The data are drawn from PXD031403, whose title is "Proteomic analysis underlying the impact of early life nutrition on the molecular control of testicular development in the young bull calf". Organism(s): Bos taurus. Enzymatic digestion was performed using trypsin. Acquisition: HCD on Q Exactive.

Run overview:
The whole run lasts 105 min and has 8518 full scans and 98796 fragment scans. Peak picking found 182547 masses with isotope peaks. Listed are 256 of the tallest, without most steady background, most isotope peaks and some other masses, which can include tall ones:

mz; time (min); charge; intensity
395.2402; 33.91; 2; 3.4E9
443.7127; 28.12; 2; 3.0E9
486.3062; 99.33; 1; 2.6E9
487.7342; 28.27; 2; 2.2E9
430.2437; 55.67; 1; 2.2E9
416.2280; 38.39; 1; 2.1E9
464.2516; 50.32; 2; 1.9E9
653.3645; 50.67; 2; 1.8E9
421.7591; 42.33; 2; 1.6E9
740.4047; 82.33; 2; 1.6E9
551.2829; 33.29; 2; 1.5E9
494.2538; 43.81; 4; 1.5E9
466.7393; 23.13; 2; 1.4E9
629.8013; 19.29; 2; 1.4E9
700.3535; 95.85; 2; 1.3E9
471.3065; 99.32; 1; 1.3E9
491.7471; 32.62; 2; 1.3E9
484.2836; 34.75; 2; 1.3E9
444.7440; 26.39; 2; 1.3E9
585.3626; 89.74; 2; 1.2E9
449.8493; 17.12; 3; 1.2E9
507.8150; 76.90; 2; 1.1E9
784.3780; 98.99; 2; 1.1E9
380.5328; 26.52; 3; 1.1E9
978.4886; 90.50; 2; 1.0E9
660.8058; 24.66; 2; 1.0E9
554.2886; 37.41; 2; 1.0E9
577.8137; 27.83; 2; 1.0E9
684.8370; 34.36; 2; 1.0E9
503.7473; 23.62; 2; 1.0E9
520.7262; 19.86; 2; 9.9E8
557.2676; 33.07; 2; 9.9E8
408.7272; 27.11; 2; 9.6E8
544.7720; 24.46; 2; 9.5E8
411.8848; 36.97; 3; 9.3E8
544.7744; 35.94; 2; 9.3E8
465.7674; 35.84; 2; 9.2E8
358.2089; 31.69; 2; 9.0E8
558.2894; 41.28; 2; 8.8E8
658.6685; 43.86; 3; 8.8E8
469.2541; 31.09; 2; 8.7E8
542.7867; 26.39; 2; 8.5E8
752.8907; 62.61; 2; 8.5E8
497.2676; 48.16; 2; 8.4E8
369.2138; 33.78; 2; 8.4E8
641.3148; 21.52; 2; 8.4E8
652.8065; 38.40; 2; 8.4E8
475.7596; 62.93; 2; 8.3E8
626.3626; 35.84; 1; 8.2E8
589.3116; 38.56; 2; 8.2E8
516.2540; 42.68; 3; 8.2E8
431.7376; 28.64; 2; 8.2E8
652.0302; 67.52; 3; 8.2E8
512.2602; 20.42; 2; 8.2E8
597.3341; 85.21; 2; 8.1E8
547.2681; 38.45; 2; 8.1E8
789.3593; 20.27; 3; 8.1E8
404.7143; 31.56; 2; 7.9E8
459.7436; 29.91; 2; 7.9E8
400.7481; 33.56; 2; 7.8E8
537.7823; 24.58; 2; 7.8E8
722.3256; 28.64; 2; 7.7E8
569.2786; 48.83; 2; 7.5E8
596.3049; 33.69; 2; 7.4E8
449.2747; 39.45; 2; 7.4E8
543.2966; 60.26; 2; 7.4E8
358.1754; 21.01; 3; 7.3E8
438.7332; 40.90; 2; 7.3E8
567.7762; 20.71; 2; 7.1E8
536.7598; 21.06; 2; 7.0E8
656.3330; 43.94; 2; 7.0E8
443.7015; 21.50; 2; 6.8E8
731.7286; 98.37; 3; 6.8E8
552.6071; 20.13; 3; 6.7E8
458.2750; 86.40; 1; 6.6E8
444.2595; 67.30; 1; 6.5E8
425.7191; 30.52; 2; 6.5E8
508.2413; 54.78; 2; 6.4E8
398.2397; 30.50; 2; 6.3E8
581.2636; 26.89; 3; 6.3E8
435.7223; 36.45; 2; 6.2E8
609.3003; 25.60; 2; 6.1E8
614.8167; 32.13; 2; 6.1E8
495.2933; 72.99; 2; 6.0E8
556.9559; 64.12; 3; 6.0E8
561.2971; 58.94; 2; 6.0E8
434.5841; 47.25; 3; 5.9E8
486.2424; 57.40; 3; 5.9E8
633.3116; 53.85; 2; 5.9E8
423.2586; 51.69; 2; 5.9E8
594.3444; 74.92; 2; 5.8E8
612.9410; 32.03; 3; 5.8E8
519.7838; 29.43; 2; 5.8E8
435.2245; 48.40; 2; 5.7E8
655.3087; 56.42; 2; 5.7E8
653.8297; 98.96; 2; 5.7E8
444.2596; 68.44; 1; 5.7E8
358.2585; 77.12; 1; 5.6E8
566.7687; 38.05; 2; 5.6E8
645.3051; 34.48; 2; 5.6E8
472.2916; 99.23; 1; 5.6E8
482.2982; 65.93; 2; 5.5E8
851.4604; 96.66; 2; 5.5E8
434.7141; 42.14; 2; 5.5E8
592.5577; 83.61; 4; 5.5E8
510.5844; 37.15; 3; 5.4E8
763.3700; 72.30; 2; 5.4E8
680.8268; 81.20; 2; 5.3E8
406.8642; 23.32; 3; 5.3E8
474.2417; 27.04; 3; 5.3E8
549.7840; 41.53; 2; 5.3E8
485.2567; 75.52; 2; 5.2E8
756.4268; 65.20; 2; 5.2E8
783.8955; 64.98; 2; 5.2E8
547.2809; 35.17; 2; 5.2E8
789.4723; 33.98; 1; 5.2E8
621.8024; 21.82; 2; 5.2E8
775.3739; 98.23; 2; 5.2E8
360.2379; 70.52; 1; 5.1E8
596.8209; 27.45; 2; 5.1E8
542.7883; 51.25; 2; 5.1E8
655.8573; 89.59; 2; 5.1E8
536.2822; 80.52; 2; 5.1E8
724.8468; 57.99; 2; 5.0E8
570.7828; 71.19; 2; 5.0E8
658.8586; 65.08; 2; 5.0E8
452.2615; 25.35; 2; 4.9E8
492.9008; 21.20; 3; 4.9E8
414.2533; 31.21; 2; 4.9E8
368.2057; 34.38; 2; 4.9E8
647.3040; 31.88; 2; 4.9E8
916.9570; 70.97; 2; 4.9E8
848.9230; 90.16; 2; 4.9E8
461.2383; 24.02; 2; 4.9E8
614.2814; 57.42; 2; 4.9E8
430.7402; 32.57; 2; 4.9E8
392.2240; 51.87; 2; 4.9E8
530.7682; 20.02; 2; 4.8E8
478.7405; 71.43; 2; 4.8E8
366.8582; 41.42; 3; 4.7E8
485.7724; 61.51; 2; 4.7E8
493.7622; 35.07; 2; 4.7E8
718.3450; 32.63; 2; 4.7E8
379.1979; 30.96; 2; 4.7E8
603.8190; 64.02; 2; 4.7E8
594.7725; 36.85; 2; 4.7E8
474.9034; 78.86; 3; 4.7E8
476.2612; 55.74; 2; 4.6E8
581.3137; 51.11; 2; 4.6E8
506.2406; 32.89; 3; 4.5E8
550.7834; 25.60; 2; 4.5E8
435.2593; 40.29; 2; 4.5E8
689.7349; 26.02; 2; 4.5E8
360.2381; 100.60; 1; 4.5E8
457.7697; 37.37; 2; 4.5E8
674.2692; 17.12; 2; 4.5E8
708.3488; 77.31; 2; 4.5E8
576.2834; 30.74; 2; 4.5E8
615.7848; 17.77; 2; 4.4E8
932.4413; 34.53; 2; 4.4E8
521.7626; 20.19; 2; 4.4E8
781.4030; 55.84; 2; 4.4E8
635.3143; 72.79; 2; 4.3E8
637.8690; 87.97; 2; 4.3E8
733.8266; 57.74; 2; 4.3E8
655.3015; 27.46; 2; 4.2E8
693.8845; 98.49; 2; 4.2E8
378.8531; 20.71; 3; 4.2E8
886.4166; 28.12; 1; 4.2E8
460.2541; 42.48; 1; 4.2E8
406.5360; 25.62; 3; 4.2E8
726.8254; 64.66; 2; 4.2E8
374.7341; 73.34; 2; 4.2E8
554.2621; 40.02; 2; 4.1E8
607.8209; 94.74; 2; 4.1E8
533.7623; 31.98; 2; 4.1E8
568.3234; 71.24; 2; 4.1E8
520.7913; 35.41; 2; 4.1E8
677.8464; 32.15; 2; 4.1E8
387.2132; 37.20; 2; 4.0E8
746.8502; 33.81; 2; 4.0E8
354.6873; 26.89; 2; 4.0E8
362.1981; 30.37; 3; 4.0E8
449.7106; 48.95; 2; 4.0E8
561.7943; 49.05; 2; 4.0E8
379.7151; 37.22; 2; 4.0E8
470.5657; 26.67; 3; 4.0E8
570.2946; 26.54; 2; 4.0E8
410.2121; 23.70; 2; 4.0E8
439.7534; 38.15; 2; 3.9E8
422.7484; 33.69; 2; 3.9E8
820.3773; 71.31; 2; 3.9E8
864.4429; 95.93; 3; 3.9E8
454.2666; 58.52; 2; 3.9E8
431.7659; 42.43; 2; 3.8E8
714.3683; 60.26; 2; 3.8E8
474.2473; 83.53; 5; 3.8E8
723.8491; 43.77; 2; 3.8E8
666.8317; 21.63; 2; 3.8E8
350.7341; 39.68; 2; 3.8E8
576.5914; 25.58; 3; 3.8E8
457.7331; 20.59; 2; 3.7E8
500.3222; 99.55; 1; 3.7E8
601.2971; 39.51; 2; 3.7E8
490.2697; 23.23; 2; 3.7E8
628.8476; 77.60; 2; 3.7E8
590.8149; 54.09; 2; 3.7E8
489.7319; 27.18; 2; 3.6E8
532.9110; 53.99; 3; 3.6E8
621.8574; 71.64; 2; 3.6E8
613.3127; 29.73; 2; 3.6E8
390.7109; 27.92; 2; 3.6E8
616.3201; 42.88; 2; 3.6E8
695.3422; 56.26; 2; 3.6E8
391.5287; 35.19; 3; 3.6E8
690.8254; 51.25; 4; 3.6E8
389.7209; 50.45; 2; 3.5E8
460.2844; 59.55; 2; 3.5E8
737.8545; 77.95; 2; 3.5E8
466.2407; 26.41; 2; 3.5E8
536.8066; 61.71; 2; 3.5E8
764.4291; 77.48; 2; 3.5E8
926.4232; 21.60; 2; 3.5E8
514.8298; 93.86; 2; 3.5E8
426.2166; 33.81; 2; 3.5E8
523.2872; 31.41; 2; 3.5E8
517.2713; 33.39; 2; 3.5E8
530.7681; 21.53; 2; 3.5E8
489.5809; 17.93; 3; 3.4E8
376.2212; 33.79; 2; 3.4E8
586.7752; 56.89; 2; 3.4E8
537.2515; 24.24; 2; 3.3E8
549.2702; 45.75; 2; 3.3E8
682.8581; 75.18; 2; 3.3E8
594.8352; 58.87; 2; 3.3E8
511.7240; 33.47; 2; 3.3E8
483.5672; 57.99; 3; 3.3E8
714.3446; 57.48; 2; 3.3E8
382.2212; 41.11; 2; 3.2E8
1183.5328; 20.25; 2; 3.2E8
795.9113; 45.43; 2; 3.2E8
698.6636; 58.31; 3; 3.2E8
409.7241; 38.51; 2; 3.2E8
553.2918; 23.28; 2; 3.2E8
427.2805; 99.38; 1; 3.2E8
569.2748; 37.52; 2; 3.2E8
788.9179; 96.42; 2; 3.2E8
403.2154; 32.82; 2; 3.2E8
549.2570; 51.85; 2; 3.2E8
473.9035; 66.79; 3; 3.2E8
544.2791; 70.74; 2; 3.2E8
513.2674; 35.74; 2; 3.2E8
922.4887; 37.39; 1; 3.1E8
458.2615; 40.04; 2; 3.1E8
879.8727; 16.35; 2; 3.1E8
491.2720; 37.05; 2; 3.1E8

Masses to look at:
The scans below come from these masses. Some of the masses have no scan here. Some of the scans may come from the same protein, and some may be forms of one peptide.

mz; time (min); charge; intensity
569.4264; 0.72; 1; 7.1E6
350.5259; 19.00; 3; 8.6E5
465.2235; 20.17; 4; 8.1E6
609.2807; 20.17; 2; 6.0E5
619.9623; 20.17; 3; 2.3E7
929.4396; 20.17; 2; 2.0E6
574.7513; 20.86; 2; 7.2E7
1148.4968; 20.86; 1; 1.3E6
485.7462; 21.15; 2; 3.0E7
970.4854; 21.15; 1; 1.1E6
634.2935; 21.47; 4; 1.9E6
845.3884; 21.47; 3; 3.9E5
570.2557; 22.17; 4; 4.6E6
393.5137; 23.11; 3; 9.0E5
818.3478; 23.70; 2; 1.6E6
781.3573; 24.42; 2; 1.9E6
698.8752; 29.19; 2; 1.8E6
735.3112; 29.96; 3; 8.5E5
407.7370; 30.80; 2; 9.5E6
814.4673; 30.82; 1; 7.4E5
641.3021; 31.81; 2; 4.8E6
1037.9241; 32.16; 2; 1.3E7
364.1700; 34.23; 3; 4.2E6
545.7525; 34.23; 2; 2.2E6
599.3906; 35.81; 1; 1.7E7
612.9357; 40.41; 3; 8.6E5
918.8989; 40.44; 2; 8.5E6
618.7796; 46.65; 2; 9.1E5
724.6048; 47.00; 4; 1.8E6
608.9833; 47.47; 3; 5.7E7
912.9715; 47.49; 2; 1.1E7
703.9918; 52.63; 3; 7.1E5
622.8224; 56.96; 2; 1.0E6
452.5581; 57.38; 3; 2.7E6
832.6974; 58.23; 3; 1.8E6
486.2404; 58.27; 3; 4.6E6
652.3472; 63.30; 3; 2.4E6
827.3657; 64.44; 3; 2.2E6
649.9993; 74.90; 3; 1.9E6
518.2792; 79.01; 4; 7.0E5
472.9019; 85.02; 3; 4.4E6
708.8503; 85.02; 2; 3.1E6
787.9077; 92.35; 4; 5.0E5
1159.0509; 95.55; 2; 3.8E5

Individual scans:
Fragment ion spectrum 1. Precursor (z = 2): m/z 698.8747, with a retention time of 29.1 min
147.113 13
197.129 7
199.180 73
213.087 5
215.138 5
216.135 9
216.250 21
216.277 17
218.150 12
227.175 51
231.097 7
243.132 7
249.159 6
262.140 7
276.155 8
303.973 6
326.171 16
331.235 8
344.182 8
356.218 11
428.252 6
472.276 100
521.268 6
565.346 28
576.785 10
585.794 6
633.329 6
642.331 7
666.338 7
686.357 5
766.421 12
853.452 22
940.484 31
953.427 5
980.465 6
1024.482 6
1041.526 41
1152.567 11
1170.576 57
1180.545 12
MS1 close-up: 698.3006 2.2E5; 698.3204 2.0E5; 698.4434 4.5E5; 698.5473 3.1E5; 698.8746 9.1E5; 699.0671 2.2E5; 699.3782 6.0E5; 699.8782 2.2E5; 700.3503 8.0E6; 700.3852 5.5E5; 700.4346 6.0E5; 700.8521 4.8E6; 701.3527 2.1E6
Potential peptides:
* ILETSSSNPHLAK (prob. 99%)
From: Alpha-mannosidase (MAN2A1, F1N7T2)
Peak identities:
y1	147.113
a2	199.180
int ET-18	213.087
int LE-28	215.138
y2	218.150
b2	227.175
int ET	231.097
int LE	243.132
int LET-18	326.171
y3	331.235
int LET	344.182
b3	356.218
y10^2	521.268
y5	565.346
y11-18^2	576.785
y11^2	585.794
y12-18^2	633.329
y12^2	642.331
y7	766.421
y8	853.452
y9	940.484
y10	1041.526
y11-18	1152.567
y11	1170.576

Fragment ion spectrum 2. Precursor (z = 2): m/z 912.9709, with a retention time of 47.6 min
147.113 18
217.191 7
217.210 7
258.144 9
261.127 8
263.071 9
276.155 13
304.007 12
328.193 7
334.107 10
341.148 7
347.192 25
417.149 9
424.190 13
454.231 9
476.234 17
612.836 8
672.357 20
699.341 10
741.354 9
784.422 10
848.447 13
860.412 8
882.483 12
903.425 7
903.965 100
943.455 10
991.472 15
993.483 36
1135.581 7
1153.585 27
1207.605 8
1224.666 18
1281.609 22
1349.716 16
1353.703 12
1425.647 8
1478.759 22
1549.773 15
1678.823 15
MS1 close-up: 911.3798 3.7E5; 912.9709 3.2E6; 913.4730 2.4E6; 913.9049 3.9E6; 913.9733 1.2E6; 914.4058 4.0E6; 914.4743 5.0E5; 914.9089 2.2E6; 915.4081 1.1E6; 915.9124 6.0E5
Potential peptides:
* EGATLEGERPLPVEAEK (prob. 99%)
From: Hepatoma-derived growth factor (HDGF, Q9XSK7)
Peak identities:
y1	147.113
y2-18	258.144
y2	276.155
b4-18	341.148
y3	347.192
b5-18	454.231
y4	476.234
y11^2	612.836
y6	672.357
y14^2	784.422
y16^2	848.447
y8	882.483
prec-18^2	903.965
b9	943.455
b11-18	1135.581
b11	1153.585
y11	1224.666
b13	1349.716
y12	1353.703
b14	1478.759
b15	1549.773
b16	1678.823

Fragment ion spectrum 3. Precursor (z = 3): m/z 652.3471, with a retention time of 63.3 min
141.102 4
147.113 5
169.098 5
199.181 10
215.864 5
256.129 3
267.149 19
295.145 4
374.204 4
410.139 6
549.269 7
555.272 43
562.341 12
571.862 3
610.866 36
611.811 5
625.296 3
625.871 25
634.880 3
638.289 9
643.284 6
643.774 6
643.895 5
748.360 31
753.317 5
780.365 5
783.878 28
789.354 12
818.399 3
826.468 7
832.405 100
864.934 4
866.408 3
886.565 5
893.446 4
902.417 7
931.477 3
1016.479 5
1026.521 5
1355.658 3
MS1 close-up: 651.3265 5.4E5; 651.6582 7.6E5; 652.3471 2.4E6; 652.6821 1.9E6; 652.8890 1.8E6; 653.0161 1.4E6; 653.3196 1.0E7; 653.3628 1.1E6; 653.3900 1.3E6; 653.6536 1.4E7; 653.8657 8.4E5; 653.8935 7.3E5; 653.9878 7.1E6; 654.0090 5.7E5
Potential peptides:
* LLSK[Carbamidomethyl]TPELNLDQFHDK (prob. 40%)
* another sequence or form (prob. 60%)
From: Calnexin (CANX, A7Z066), if the peptide is right
Peak identities:
y1	147.113
a2	199.181
y6	789.354
b7	826.468
y14^2	864.934
y8	1016.479
y11	1355.658

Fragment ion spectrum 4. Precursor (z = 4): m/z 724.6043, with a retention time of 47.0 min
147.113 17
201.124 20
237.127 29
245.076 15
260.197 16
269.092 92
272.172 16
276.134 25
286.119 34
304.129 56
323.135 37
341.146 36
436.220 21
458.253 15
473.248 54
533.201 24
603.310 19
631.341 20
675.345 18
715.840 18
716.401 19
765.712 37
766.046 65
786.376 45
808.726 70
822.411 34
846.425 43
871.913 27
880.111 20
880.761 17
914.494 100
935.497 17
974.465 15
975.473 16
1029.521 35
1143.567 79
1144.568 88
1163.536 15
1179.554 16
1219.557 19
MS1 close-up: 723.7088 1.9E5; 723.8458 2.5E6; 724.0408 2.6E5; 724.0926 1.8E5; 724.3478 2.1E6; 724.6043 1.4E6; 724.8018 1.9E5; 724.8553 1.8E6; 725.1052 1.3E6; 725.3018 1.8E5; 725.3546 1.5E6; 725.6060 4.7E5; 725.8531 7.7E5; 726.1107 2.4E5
Potential peptides:
* EGATLEGERPLPVEAEKN[Deamidated]STPSEPGSGR (prob. 80%)
* another sequence or form (prob. 20%)
From: Hepatoma-derived growth factor (HDGF, Q9XSK7), if the peptide is right
Peak identities:
y5^2	237.127
b4-18	341.146
y5	473.248
y22^3	765.712
y22^3 M+1	766.046
y8	786.376
y23^3	808.726
y24^3	846.425
y17^2	871.913
y25^3	880.111

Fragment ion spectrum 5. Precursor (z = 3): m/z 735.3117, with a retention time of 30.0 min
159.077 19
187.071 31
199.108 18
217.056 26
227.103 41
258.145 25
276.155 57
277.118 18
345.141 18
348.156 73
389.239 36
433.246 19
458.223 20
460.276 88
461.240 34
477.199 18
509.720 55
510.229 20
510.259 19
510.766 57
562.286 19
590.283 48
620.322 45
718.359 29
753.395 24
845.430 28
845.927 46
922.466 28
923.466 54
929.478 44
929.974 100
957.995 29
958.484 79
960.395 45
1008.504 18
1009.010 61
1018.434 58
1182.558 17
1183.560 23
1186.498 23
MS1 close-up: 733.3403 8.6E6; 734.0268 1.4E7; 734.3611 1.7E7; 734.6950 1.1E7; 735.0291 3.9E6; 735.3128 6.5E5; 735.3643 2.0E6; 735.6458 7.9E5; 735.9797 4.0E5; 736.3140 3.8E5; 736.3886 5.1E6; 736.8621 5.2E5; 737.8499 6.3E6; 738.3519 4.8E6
Potential peptides:
* KSC[Carbamidomethyl]VEEPEPEPEATEGDGDK at M+1 (prob. 45%)
* another sequence or form (prob. 55%)
From: Hepatoma-derived growth factor (HDGF, Q9XSK7), if the peptide is right
Peak identities:
b2-17	199.108
y10^2	509.720
y10	1018.434

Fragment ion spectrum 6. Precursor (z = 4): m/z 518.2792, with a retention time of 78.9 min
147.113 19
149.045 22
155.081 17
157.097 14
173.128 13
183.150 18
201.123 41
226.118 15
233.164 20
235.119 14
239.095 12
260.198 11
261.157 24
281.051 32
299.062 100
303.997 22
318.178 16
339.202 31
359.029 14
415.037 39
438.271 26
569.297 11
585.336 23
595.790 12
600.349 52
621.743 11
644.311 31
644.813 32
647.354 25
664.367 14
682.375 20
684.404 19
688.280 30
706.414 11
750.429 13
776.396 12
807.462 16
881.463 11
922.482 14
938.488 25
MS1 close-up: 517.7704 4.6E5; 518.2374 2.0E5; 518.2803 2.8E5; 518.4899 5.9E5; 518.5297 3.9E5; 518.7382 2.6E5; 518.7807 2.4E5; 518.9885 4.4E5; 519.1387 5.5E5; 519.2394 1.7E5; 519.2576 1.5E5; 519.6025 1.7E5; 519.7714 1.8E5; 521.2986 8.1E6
Potential peptides:
* PLQVFVVPHSHNDPGWLK (prob. 99%)
From: Alpha-mannosidase (MAN2A1, F1N7T2)
Peak identities:
y1	147.113
a2	183.150
y2	260.198
b3	339.202
b4	438.271
b5	585.336
y10^2	595.790
y5	600.349
y11^2	644.311
y11^2 M+1	644.813
b6	684.404
int PHSHND	688.280

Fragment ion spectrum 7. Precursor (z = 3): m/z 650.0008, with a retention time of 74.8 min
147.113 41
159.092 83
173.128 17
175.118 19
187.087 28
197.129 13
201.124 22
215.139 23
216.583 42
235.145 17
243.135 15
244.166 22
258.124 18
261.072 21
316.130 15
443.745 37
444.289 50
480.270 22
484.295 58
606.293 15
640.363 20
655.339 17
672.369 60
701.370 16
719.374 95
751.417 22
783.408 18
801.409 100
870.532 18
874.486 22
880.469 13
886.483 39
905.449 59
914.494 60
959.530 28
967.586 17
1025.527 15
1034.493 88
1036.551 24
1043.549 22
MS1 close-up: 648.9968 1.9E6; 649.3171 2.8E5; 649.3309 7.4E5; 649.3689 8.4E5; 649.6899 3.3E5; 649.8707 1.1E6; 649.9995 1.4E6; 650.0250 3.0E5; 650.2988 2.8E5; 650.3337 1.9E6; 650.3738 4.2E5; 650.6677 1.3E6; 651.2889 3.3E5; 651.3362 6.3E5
Potential peptides:
* KGFSEGLWEIENNPTVK (prob. 99%)
From: Hepatoma-derived growth factor (HDGF, Q9XSK7)
Peak identities:
y1	147.113
imm W	159.092
int TV-28	173.128
int TV	201.124
int EI-28	215.139
int EI	243.135
int WE	316.130
b6	606.293
y6-17	655.339
y6	672.369
b7-18	701.370
b7	719.374
y7-18	783.408
y7	801.409
b8	905.449
y8	914.494
y9-18	1025.527
b9	1034.493
y9	1043.549

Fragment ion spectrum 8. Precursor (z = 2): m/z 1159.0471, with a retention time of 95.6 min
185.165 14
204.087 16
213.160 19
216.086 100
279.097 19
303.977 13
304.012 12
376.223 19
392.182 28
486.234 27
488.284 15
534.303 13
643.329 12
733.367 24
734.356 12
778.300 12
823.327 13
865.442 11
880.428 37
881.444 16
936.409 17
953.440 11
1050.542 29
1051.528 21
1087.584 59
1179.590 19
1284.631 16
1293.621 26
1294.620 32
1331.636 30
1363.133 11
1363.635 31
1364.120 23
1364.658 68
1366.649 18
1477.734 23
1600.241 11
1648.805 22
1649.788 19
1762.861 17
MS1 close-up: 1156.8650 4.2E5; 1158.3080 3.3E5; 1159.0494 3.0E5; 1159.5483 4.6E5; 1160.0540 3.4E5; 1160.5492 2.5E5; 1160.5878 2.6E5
Potential peptides:
* YDLYNGNIANEGIFNMNNIK (prob. 99%)
From: Alpha-mannosidase (MAN2A1, F1N7T2)
Peak identities:
b2	279.097
b3	392.182
y4	488.284
y6	733.367
b7-17	823.327
y7	880.428
b8-17	936.409
b8	953.440
y9	1050.542
y10	1179.590
y11	1293.621
y11 M+1	1294.620
y12	1364.658
y13	1477.734
y15	1648.805
y16	1762.861

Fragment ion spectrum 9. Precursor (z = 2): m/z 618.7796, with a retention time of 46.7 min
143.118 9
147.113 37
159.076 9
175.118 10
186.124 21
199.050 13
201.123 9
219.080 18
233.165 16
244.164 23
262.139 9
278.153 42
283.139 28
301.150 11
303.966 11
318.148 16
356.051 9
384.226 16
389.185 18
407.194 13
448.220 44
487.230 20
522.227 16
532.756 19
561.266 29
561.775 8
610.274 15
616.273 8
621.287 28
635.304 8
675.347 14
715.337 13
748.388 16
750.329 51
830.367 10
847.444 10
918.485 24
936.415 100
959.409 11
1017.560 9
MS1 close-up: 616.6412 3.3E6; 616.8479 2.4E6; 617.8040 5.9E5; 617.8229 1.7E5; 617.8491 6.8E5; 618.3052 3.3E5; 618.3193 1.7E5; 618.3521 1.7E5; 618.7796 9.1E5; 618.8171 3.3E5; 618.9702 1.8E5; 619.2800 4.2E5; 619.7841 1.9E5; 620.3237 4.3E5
Potential peptides:
* DGKWEVDEMK (prob. 99%)
From: Calnexin (CANX, A7Z066)
Peak identities:
y1	147.113
int GK	186.124
y2	278.153
b3-18	283.139
b3	301.150
y3-18	389.185
y3	407.194
b4	487.230
y4	522.227
y8^2	532.756
y9^2	561.266
prec-17^2	610.274
b5	616.273
y5	621.287
b6	715.337
y6	750.329
b7	830.367
y7	936.415
b8	959.409

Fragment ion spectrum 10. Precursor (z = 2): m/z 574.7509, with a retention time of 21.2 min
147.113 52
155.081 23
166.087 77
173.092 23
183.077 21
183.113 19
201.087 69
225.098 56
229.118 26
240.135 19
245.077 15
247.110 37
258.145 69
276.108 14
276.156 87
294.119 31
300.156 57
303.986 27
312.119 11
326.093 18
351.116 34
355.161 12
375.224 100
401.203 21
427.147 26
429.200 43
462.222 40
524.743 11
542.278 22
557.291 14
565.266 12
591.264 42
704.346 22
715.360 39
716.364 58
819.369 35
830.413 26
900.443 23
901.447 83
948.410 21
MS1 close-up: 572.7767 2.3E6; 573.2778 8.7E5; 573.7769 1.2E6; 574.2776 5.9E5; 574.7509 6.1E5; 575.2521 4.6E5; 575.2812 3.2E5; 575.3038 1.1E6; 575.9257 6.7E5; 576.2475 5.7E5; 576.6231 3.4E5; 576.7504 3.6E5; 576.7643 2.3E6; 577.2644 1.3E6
Potential peptides:
* EAEDLEGEEK (prob. 99%)
From: Hepatoma-derived growth factor (HDGF, Q9XSK7)
Peak identities:
y1	147.113
a2	173.092
b2-18	183.077
b2	201.087
y2-18	258.145
y2	276.156
int LEG	300.156
b3-18	312.119
b4-18	427.147
int AEDL	429.200
y4	462.222
y5	591.264
y6	704.346
y7	819.369
y8	948.410

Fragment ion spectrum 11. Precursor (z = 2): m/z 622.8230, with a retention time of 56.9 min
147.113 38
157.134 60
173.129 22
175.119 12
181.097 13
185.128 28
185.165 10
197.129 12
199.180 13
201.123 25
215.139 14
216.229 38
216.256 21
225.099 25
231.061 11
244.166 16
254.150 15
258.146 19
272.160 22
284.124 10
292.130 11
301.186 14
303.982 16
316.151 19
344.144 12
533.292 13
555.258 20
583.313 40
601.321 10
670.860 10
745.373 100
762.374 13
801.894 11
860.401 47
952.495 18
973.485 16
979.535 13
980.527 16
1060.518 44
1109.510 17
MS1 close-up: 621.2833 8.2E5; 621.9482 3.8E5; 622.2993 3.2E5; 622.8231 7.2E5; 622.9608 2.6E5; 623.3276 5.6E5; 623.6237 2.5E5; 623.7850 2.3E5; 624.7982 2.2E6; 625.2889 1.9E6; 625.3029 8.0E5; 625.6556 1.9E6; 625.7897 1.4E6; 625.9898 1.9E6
Potential peptides:
* ALSLDPDSGELK (prob. 99%)
From: Glycerate kinase (GLYCTK, Q2KJF7)
Peak identities:
y1	147.113
a2	157.134
int LS-28	173.129
b2	185.128
int LS	201.123
a3	244.166
b3-18	254.150
b3	272.160
y6-17^2	316.151
y5	533.292
y7	745.373
y8	860.401
y9	973.485
y10	1060.518

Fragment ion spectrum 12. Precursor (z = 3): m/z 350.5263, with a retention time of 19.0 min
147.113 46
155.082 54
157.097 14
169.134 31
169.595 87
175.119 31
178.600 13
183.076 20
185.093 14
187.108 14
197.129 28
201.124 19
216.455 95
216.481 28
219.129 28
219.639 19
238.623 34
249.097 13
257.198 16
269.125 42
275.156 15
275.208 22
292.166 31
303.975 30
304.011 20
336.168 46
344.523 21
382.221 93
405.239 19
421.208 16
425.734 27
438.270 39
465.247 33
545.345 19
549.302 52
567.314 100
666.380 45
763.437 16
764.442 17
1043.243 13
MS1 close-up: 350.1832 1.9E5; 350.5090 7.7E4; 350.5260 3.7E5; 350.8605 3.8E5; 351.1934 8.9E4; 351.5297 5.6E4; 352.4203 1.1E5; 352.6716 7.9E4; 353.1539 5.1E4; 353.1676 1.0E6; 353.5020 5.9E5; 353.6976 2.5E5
Potential peptides:
* QASPVEYKK (prob. 99%)
From: Calnexin (CANX, A7Z066)
Peak identities:
y1	147.113
int SP-28	157.097
int PV-28	169.134
b2-17	183.076
int SP	185.093
int PV	197.129
y3^2	219.639
y2-18	257.198
b3-18	269.125
y4-18^2	275.156
y2	275.208
int YK	292.166
prec-18^3	344.523
y6^2	382.221
int EYK	421.208
y7^2	425.734
y3	438.270
b5-18	465.247
y4-18	549.302
y4	567.314
y5	666.380
y6	763.437

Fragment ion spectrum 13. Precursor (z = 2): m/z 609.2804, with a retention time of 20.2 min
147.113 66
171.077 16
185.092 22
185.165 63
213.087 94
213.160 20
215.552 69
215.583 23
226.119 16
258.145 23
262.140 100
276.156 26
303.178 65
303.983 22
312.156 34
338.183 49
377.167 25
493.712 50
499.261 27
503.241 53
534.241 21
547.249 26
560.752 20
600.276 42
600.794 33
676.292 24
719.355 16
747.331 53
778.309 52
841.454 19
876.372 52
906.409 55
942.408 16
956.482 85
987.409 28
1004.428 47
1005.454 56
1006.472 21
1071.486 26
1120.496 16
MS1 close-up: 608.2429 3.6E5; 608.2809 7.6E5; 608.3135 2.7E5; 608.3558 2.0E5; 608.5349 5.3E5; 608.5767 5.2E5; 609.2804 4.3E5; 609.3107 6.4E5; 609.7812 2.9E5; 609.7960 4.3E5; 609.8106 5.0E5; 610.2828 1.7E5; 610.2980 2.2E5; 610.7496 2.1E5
Potential peptides:
* PDVKEDEEEK (prob. 99%)
From: Calnexin (CANX, A7Z066)
Peak identities:
y1	147.113
a2	185.092
b2	213.087
y2-18	258.145
y2	276.156
b3	312.156
y8^2	503.241
y4	534.241
y9^2	560.752
prec-18^2	600.276
y6	778.309
y7	906.409
b8	942.408
y9	1120.496

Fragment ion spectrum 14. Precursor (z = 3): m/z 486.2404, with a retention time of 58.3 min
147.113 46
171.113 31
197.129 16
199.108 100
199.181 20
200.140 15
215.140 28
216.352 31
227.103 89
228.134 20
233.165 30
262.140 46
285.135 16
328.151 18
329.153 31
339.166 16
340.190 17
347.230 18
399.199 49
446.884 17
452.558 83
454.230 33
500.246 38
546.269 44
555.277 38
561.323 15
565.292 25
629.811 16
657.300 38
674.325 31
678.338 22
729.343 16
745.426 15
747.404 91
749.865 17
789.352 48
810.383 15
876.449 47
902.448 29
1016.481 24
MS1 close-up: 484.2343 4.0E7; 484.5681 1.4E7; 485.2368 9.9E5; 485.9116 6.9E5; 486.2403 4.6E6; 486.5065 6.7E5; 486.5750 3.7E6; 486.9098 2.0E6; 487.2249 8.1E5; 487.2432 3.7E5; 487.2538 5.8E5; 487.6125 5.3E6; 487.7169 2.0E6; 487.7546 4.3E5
Potential peptides:
* TPELNLDQFHDK (prob. 99%)
From: Calnexin (CANX, A7Z066)
Peak identities:
y1	147.113
a2	171.113
b2	199.108
int LN-28	200.140
int PE	227.103
int LN	228.134
y2	262.140
int FH	285.135
b3	328.151
y5-17^2	329.153
int PEL	340.190
y3	399.199
y11^3	452.558
int PELN	454.230
y4	546.269
b5	555.277
y9^2	565.292
y10^2	629.811
y5-17	657.300
y5	674.325
y11^2	678.338
y6	789.352
y7	902.448
y8	1016.481

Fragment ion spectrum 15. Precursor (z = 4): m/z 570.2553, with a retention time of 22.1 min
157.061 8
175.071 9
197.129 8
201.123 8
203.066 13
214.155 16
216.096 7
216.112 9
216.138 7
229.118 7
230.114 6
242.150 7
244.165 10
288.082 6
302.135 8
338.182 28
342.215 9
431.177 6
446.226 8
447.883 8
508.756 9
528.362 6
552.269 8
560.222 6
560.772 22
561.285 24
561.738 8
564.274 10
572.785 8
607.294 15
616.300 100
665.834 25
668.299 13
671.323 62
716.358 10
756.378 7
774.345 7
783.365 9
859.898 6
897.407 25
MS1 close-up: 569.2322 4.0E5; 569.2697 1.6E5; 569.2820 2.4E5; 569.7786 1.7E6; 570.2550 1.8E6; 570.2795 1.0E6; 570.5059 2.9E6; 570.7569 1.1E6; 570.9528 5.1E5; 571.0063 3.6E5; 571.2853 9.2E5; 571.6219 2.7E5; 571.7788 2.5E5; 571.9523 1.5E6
Potential peptides:
* SDVEEDGDTVSQEEDDRKPK (prob. 99%)
From: Calnexin (CANX, A7Z066)
Peak identities:
a2	175.071
int TV	201.123
b2	203.066
int VE	229.118
y2	244.165
int DGD	288.082
b3	302.135
b4	431.177
y8^2	508.756
y4	528.362
b5	560.222
y9-17^2	564.274
y9^2	572.785
y10-18^2	607.294
y10^2	616.300
y11^2	665.834
y12^2	716.358
y15^2	859.898

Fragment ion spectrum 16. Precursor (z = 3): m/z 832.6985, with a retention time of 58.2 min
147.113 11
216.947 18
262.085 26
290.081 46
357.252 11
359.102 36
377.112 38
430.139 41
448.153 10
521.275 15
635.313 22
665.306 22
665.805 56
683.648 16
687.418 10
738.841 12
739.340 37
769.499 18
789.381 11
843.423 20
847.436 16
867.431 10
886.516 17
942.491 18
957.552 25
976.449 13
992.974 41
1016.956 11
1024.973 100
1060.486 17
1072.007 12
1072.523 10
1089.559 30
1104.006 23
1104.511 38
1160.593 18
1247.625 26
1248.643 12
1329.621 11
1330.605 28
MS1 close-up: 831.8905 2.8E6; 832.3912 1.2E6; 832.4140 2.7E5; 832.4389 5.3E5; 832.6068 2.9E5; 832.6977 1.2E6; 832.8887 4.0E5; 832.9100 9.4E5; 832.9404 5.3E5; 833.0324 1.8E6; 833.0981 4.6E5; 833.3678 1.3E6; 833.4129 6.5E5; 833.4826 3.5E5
Potential peptides:
* C[Carbamidomethyl]ESAP[Oxidation]GC[Carbamidomethyl]GVWQ[Deamidated]RPMIDNPNYK (prob. 20%)
* C[Carbamidomethyl]ESAPGC[Carbamidomethyl]GVWQ[Deamidated]RPM[Oxidation]IDNPNYK (prob. 15%)
* C[Carbamidomethyl]ESAPGC[Carbamidomethyl]GVW[Oxidation]Q[Deamidated]RPMIDNPNYK (prob. 5%)
* another sequence or form (prob. 60%)
From: Calnexin (CANX, A7Z066), if the peptide is right
Peak identities for the first candidate:
y1	147.113
a2	262.085
b2	290.081
b3-18	359.102
b3	377.112
b4-18	430.139
b4	448.153
y4	521.275
y5	635.313
y8-18	976.449
y17^2	1024.973
y18^2	1060.486
y19^2	1104.006
y19^2 M+1	1104.511
y10	1247.625

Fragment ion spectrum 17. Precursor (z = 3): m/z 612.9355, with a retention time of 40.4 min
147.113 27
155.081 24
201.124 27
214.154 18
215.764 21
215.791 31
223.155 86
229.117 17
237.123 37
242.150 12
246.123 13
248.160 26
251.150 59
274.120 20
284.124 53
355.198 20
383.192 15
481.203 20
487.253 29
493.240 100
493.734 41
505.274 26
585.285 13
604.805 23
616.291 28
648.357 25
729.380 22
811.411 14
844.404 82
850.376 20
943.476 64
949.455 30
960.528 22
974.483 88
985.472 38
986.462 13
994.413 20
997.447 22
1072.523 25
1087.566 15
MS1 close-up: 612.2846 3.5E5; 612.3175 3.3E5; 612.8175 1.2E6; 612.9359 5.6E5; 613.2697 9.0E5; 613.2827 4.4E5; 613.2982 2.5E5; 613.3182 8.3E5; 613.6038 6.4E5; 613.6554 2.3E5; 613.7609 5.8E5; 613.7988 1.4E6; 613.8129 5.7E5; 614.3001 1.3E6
Potential peptides:
* SWEDNQQGDEALDTTK (prob. 90%)
From: Testican-2 (SPOCK2, A0AAA9TT86)
Peak identities:
y1	147.113
a2	246.123
y2	248.160
b2	274.120
y6	648.357
y9	949.455

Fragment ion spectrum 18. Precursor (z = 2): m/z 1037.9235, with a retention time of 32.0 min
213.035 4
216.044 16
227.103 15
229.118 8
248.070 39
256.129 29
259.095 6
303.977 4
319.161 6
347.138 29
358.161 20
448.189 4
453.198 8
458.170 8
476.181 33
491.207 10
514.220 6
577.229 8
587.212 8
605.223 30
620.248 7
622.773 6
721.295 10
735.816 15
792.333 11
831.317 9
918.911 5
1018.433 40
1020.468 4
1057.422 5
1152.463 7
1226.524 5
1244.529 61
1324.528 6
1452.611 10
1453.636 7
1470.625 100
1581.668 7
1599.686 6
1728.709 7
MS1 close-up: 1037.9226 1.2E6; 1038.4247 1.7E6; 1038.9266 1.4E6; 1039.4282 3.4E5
Potential peptides:
* SC[Carbamidomethyl]VEEPEPEPEATEGDGDK (prob. 99%)
From: Hepatoma-derived growth factor (HDGF, Q9XSK7)
Peak identities:
int EP	227.103
int VE	229.118
b2	248.070
int EE	259.095
y3	319.161
b3	347.138
int VEE	358.161
a4	448.189
int EPEP	453.198
b4-18	458.170
b4	476.181
y5	491.207
a5	577.229
b5-18	587.212
b5	605.223
y6	620.248
y12^2	622.773
y7	721.295
y14^2	735.816
y8	792.333
b7	831.317
y10	1018.433
b9	1057.422
y12-18	1226.524
y12	1244.529
y14-18	1452.611
y14	1470.625
y15-18	1581.668
y16	1728.709

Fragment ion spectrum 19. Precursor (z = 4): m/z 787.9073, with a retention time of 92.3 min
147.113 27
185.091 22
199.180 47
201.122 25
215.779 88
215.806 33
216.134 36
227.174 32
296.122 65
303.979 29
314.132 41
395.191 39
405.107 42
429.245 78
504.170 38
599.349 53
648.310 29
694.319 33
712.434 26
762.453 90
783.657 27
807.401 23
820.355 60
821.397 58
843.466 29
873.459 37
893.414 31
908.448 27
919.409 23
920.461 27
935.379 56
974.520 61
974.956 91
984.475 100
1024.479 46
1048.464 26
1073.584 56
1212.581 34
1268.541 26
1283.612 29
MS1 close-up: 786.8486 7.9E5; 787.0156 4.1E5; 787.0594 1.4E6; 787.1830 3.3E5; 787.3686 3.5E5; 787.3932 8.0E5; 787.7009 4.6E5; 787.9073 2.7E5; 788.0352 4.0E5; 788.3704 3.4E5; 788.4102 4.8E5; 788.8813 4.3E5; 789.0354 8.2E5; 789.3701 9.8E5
Potential peptides:
* LLSKTPELNLDQFHDKTPYTIMFGPDK (prob. 60%)
* another sequence or form (prob. 40%)
From: Calnexin (CANX, A7Z066), if the peptide is right
Peak identities:
y1	147.113
a2	199.180
b2	227.174
y6	694.319
y7	807.401
y8	908.448

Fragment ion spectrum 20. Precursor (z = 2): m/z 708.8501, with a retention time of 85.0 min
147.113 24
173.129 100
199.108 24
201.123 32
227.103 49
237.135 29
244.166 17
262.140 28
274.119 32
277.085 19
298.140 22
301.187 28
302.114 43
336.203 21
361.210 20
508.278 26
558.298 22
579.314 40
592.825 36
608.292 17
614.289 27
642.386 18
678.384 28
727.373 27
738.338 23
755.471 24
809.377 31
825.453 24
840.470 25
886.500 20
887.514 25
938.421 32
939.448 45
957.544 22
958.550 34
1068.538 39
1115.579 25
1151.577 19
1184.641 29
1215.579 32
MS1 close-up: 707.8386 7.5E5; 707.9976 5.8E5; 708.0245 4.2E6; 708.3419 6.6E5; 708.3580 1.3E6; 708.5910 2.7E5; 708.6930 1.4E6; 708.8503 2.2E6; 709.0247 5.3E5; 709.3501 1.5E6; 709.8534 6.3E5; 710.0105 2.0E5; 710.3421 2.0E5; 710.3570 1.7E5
Potential peptides:
* DWFQLLHENSK (prob. 90%)
From: Testican-2 (SPOCK2, A0AAA9TT86)
Peak identities:
y1	147.113
a2	274.119
b2	302.114
y9^2	558.298
y5	614.289
y6	727.373
y9	1115.579
Likely also present: TVM[Oxidation]ENFVAFVDK/2 at m/z 708.35, with b2 201.123, y2 262.140, y3 361.210, y4 508.278, y5 579.314, y6 678.384, y7 825.453, y9 1068.538, y10 1215.579

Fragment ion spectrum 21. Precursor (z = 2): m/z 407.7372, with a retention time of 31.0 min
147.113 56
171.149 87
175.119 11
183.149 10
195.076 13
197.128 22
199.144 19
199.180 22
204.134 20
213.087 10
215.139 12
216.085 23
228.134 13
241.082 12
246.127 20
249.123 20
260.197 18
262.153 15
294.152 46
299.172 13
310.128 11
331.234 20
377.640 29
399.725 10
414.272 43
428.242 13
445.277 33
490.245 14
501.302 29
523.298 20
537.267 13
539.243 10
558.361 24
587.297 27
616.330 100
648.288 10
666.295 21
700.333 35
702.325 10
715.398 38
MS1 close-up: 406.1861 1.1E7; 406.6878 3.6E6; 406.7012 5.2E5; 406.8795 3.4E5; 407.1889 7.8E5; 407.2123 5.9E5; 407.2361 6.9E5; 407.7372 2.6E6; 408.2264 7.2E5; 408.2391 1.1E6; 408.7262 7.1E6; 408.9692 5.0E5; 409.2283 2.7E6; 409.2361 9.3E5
Potential peptides:
* VVDSPLGK (prob. 99%)
From: Methylated-DNA--protein-cysteine methyltransferase (MGMT, A0AAA9TBD1)
Peak identities:
y1	147.113
a2	171.149
b2	199.144
y2	204.134
y4	414.272
y5	501.302
y6	616.330
y7	715.398

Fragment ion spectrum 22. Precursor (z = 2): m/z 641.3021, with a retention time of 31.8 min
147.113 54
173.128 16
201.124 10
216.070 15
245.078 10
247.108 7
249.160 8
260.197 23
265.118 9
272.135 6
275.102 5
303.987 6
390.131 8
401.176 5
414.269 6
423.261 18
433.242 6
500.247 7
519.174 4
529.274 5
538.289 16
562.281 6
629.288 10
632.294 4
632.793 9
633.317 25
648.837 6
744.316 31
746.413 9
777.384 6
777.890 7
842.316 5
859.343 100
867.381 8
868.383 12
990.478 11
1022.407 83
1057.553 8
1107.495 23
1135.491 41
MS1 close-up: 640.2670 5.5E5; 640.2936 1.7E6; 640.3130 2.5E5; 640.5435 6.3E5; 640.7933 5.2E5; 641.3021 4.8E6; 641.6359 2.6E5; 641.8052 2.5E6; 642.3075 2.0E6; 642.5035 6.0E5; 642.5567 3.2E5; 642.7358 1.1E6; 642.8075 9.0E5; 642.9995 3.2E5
Potential peptides:
* RDEVEDDYIK (prob. 99%)
From: Testican-2 (SPOCK2, A0AAA9TT86)
Peak identities:
y1	147.113
int DE	245.078
y2	260.197
b2	272.135
b3	401.176
y3	423.261
b4	500.247
y4	538.289
b5	629.288
prec-18^2	632.294
prec-17^2	632.793
b6	744.316
b7-17	842.316
b7	859.343
b8	1022.407
a9	1107.495
b9	1135.491

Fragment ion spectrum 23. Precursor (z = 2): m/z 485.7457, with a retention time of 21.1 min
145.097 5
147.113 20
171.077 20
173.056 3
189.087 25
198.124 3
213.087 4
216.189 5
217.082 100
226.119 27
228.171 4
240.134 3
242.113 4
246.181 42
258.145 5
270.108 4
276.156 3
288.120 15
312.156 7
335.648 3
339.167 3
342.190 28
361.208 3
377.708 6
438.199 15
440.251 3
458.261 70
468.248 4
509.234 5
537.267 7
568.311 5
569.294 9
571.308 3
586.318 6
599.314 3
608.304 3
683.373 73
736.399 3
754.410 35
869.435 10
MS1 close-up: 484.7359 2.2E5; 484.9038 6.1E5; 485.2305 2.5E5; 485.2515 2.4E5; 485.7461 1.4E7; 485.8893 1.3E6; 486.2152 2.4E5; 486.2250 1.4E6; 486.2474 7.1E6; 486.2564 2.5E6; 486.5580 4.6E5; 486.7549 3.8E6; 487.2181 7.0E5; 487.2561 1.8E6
Potential peptides:
* TDAPQPDVK (prob. 99%)
From: Calnexin (CANX, A7Z066)
Peak identities:
y1	147.113
a2	189.087
int PQ-28	198.124
int PD	213.087
b2	217.082
int PQ	226.119
y2-18	228.171
y2	246.181
b3-18	270.108
b3	288.120
int PDV	312.156
y6^2	342.190
y3	361.208
y7^2	377.708
int PQPD	438.199
y4-18	440.251
y4	458.261
int PQPDV	537.267
y5-18	568.311
y5-17	569.294
y5	586.318
y6	683.373
y7-18	736.399
y7	754.410
y8	869.435

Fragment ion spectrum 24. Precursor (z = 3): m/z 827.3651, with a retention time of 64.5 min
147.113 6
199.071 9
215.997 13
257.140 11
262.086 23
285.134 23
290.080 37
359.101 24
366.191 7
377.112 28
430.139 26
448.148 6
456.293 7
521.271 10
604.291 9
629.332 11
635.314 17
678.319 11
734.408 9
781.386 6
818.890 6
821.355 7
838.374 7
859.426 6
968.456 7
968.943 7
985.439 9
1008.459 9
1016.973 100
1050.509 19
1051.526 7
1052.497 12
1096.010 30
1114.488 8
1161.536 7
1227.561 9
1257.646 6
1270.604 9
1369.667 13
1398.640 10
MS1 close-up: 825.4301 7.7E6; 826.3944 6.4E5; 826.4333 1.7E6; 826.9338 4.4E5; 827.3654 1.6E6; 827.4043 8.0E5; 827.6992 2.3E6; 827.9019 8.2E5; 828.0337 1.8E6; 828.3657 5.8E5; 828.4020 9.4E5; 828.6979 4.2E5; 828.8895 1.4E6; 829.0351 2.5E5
Potential peptides: unassigned

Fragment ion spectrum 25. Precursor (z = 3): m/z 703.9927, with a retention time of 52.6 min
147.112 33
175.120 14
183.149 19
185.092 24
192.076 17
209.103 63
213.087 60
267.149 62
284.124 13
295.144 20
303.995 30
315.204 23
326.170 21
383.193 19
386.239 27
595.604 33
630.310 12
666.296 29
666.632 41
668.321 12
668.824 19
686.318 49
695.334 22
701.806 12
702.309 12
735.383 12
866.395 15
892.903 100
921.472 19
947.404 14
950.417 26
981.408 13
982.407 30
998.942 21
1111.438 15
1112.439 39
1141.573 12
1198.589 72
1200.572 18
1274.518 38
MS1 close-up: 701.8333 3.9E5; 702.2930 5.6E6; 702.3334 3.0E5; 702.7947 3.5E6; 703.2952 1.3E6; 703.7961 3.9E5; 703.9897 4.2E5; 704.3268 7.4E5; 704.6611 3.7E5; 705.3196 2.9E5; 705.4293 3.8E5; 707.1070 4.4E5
Potential peptides:
* IPDPDAVKPDDW[Oxidation]DEDAPAK (prob. 60%)
* IPDPDAVKP[Oxidation]DDWDEDAPAK (prob. 15%)
* another sequence or form (prob. 25%)
From: Calnexin (CANX, A7Z066), if the peptide is right
Peak identities for the first candidate:
y1	147.112
a2	183.149
int PDA	284.124
y3	315.204
b3	326.170
int PDAV	383.193
y4	386.239
y16^3	595.604
y6	630.310
y18^3	666.296
y18^3 M+1	666.632
y12^2	701.806
y12^2 M+1	702.309
y16^2	892.903
y8	947.404
y17^2	950.417
y18^2	998.942
y11	1274.518

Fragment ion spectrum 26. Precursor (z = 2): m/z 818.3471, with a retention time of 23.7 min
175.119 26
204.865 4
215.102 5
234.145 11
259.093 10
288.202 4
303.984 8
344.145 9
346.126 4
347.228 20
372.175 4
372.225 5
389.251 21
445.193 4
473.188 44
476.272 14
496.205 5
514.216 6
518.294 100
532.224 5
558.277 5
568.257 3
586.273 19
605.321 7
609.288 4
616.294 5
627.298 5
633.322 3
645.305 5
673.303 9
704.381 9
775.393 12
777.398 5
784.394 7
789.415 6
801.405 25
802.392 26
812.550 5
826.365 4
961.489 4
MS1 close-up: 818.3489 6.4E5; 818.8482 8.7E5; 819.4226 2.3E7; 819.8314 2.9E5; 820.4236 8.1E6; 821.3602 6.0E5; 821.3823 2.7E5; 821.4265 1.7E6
Potential peptides:
* GDEEEDGEEKLEEK (prob. 60%)
* another sequence or form (prob. 40%)
From: Calnexin (CANX, A7Z066), if the peptide is right
Peak identities:
y8	961.489

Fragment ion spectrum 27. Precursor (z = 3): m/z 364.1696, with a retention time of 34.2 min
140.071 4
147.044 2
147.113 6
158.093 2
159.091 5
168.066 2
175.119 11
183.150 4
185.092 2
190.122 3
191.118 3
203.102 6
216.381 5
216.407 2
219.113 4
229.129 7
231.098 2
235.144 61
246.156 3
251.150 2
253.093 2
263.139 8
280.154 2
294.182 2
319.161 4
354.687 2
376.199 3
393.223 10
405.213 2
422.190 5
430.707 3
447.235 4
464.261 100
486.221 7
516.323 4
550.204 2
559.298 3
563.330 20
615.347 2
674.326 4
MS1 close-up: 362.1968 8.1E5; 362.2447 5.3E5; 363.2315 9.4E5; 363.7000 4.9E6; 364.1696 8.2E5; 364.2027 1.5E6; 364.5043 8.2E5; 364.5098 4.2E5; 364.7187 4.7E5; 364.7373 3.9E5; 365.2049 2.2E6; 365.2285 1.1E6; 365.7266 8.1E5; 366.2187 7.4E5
Potential peptides:
* TEWDHQFK (prob. 90%)
From: Alpha-mannosidase (MAN2A1, F1N7T2)
Peak identities:
y1	147.113
imm W	159.091
a2	203.102
b2	231.098
y4^2	280.154
y2	294.182
y3-17	405.213
y6-17^2	422.190
y6^2	430.707
y7-18^2	486.221
y4	559.298
y5	674.326

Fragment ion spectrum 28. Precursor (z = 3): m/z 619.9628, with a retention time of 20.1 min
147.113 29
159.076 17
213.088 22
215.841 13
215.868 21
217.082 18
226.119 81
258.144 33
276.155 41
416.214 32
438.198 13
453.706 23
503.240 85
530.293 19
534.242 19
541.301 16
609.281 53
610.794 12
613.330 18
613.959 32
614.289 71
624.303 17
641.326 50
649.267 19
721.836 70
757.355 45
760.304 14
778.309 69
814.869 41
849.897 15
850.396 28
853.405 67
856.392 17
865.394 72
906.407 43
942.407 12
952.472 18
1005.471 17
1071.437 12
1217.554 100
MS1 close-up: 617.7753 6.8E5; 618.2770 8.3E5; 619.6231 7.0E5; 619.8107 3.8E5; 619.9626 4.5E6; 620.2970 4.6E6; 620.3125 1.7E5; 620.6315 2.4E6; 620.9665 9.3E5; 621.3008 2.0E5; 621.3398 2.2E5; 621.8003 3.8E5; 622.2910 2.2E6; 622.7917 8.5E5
Against scan 13, the neutral mass is about 640.32 Da heavier. The two peak together, so the shorter may have broken off the longer in the ion source. Recurring here: that scan's y1, y2, y4, y6, y7 and y8^2. Moved by the same mass: scan 13's b2 to 853.405 (b8 here), b3 to 952.472 (b9 here).
Potential peptides:
* KTDAPQPDVKEDEEEK (prob. 99%)
From: Calnexin (CANX, A7Z066)
Peak identities:
y1	147.113
int PD	213.088
int TD	217.082
int PQ	226.119
y2-18	258.144
y2	276.155
b4	416.214
int PQPD	438.198
y7^2	453.706
y8^2	503.240
y4	534.242
y10^2	609.281
a6	613.330
prec-18^3	613.959
prec-17^3	614.289
b6-17	624.303
b6	641.326
y5	649.267
y12^2	721.836
y13^2	757.355
y6-18	760.304
y6	778.309
y14^2	814.869
b8	853.405
b15^2	856.392
y15^2	865.394
y7	906.407
b9	952.472
y8	1005.471
y10	1217.554

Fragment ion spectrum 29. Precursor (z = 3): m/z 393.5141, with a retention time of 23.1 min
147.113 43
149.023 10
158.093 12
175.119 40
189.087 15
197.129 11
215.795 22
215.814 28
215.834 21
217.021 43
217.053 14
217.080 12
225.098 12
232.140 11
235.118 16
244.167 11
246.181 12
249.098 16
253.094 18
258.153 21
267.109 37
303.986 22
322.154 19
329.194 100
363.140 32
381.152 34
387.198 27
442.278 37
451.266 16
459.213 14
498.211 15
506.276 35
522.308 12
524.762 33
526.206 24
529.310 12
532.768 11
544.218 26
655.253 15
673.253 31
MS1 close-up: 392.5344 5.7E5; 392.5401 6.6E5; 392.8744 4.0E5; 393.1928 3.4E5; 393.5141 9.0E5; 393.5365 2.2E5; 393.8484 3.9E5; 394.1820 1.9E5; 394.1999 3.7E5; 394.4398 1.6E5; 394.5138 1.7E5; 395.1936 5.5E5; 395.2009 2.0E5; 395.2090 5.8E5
Potential peptides:
* EHNYEIAM[Oxidation]R (prob. 99%)
From: Alpha-mannosidase (MAN2A1, F1N7T2)
Peak identities:
y1-17	158.093
y1	175.119
b2-18	249.098
b2	267.109
y2	322.154
y3-64	329.194
b3-18	363.140
b3	381.152
y4-64	442.278
y4	506.276
b4-18	526.206
b4	544.218
b5-18	655.253
b5	673.253

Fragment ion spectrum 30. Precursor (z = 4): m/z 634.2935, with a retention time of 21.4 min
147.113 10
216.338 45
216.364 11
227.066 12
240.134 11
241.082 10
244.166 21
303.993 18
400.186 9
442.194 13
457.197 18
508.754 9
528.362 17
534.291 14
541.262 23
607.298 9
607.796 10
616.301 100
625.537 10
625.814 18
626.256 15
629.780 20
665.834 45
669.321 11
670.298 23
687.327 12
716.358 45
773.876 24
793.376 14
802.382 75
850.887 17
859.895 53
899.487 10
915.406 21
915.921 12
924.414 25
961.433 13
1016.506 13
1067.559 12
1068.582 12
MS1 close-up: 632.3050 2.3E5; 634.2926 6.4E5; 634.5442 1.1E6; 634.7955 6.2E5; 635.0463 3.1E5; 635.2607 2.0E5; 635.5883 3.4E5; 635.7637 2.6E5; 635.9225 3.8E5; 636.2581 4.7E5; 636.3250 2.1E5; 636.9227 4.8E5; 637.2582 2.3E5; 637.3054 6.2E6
Against scan 15, this peptide measures about 256.15 Da heavier. Shared peaks include that scan's y2, y4, y8^2, y10^2, y11^2, y12^2 and y15^2. Moved by the same mass: that scan's b4 to 687.327 (b6 here).
Potential peptides:
* QKSDVEEDGDTVSQEEDDRKPK (prob. 99%)
From: Calnexin (CANX, A7Z066)
Peak identities:
y1	147.113
b2-17	240.134
y2	244.166
b4-17	442.194
b8-18^2	457.197
y8^2	508.754
y4	528.362
b5-17	541.262
y10-18^2	607.298
y10-18^2 M+1	607.796
y10^2	616.301
y11^2	665.834
b6-18	669.321
b6-17	670.298
b6	687.327
y12^2	716.358
y13^2	773.876
y14-18^2	793.376
y14^2	802.382
y15-18^2	850.887
y15^2	859.895
y16-18^2	915.406
y16^2	924.414
y8	1016.506

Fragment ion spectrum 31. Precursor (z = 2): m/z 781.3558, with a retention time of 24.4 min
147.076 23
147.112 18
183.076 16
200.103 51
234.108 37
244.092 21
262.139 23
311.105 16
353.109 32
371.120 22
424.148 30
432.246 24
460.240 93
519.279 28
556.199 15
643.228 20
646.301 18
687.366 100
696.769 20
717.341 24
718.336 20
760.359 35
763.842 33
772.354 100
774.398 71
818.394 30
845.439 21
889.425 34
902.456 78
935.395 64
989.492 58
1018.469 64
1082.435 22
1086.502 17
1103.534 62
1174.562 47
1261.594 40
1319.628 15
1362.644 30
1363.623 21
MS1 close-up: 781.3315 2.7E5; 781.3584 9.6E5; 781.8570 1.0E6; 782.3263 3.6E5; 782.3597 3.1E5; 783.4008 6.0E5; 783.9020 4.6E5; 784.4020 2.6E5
Potential peptides:
* QN[Deamidated]GSANSGASPASGLDK (prob. 99%)
From: Testican-2 (SPOCK2, A0AAA9TT86)
Peak identities:
y1	147.112
b2	244.092
y2	262.139
b4-17	371.120
y4	432.246
y5	519.279
b6-17	556.199
b7-17	643.228
y7	687.366
y16^2	717.341
prec-18^2	772.354
y8	774.398
y9	845.439
y10	902.456
y11	989.492
y12-17	1086.502
y12	1103.534
y13	1174.562
y14	1261.594

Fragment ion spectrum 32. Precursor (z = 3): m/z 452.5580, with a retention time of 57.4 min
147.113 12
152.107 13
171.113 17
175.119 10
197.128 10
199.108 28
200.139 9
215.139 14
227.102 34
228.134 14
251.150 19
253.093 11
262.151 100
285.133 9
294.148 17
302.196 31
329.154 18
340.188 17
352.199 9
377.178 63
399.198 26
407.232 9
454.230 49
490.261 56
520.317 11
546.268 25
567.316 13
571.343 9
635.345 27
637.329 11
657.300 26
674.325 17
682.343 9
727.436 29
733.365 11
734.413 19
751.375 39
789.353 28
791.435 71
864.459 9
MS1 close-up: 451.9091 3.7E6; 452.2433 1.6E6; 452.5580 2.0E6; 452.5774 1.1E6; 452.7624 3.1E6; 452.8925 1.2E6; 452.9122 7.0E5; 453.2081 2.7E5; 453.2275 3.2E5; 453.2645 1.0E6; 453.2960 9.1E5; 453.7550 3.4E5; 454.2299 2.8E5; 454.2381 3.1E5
Against scan 14, the neutral mass is about 101.05 Da lighter. Recurring here: scan 14's y1, y3, y4, y5 and y6. Shifted by that mass: scan 14's b3 to 227.102 (b2 here), b5 to 454.230 (b4 here).
Potential peptides:
* PELNLDQFHDK (prob. 99%)
From: Calnexin (CANX, A7Z066)
Peak identities:
y1	147.113
a2	199.108
b2	227.102
y5-17^2	329.154
b3	340.188
y3	399.198
b4	454.230
y4	546.268
b5	567.316
y5-17	657.300
y5	674.325
b6	682.343
y6	789.353

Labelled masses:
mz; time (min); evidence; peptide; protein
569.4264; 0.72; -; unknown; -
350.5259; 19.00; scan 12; QASPVEYKK; CANX
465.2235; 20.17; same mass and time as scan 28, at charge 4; KTDAPQPDVKEDEEEK; CANX
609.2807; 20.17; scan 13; PDVKEDEEEK; CANX
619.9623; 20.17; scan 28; KTDAPQPDVKEDEEEK; CANX
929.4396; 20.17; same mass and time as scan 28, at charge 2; KTDAPQPDVKEDEEEK; CANX
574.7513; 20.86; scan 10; EAEDLEGEEK; HDGF
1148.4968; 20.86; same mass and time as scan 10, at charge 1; EAEDLEGEEK; HDGF
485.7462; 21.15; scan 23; TDAPQPDVK; CANX
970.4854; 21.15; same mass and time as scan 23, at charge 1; TDAPQPDVK; CANX
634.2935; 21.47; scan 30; QKSDVEEDGDTVSQEEDDRKPK; CANX
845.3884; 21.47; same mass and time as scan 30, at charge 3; QKSDVEEDGDTVSQEEDDRKPK; CANX
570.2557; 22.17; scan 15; SDVEEDGDTVSQEEDDRKPK; CANX
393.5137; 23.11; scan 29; EHNYEIAM[Oxidation]R; MAN2A1
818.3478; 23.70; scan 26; GDEEEDGEEKLEEK (uncertain); CANX, if the peptide is right
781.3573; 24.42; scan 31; QN[Deamidated]GSANSGASPASGLDK; SPOCK2
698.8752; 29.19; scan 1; ILETSSSNPHLAK; MAN2A1
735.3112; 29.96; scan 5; KSC[Carbamidomethyl]VEEPEPEPEATEGDGDK at M+1 (only a guess); HDGF, if the peptide is right
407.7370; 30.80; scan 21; VVDSPLGK; MGMT
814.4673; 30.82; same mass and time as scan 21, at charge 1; VVDSPLGK; MGMT
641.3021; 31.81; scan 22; RDEVEDDYIK; SPOCK2
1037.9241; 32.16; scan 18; SC[Carbamidomethyl]VEEPEPEPEATEGDGDK; HDGF
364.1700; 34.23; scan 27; TEWDHQFK; MAN2A1
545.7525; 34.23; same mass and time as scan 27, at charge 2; TEWDHQFK; MAN2A1
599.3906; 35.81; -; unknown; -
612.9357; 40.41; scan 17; SWEDNQQGDEALDTTK; SPOCK2
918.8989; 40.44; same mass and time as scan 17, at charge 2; SWEDNQQGDEALDTTK; SPOCK2
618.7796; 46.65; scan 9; DGKWEVDEMK; CANX
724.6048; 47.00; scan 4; EGATLEGERPLPVEAEKN[Deamidated]STPSEPGSGR (uncertain); HDGF, if the peptide is right
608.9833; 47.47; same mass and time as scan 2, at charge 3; EGATLEGERPLPVEAEK; HDGF
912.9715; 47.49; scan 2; EGATLEGERPLPVEAEK; HDGF
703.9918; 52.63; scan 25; IPDPDAVKPDDW[Oxidation]DEDAPAK (uncertain); CANX, if the peptide is right
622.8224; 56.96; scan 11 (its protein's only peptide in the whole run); ALSLDPDSGELK; GLYCTK (rests on one peptide)
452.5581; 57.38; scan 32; PELNLDQFHDK; CANX
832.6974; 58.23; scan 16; C[Carbamidomethyl]ESAP[Oxidation]GC[Carbamidomethyl]GVWQ[Deamidated]RPMIDNPNYK (only a guess); CANX, if the peptide is right
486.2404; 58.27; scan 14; TPELNLDQFHDK; CANX
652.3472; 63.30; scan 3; LLSK[Carbamidomethyl]TPELNLDQFHDK (only a guess); CANX, if the peptide is right
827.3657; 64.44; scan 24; unknown; -
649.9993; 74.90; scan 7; KGFSEGLWEIENNPTVK; HDGF
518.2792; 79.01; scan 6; PLQVFVVPHSHNDPGWLK; MAN2A1
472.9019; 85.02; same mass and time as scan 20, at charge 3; DWFQLLHENSK; SPOCK2
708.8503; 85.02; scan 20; DWFQLLHENSK; SPOCK2
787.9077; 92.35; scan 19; LLSKTPELNLDQFHDKTPYTIMFGPDK (uncertain); CANX, if the peptide is right
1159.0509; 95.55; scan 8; YDLYNGNIANEGIFNMNNIK; MAN2A1

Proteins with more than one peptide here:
- Scans 1, 6, 8, 27 and 29: 5 peptides of Alpha-mannosidase (MAN2A1, F1N7T2). These scans cover residues 166-183, 434-441, 721-753 and 874-882 of its 1168 residues.
- Scans 2, 7, 10 and 18: 4 peptides of Hepatoma-derived growth factor (HDGF, Q9XSK7). These scans cover residues 80-96, 107-125 and 171-197 of its 239 residues. Scans 4 and 5 may belong here too.
- Scans 9, 12, 13, 14, 15, 23, 28, 30 and 32: 9 peptides of Calnexin (CANX, A7Z066). These scans cover residues 102-111, 172-183, 509-532 and 553-574 of its 593 residues. Scans 3, 16, 19, 25 and 26 may belong here too.
- Scans 17, 20, 22 and 31: 4 peptides of Testican-2 (SPOCK2, A0AAA9TT86). These scans cover residues 159-184 and 310-337 of its 521 residues.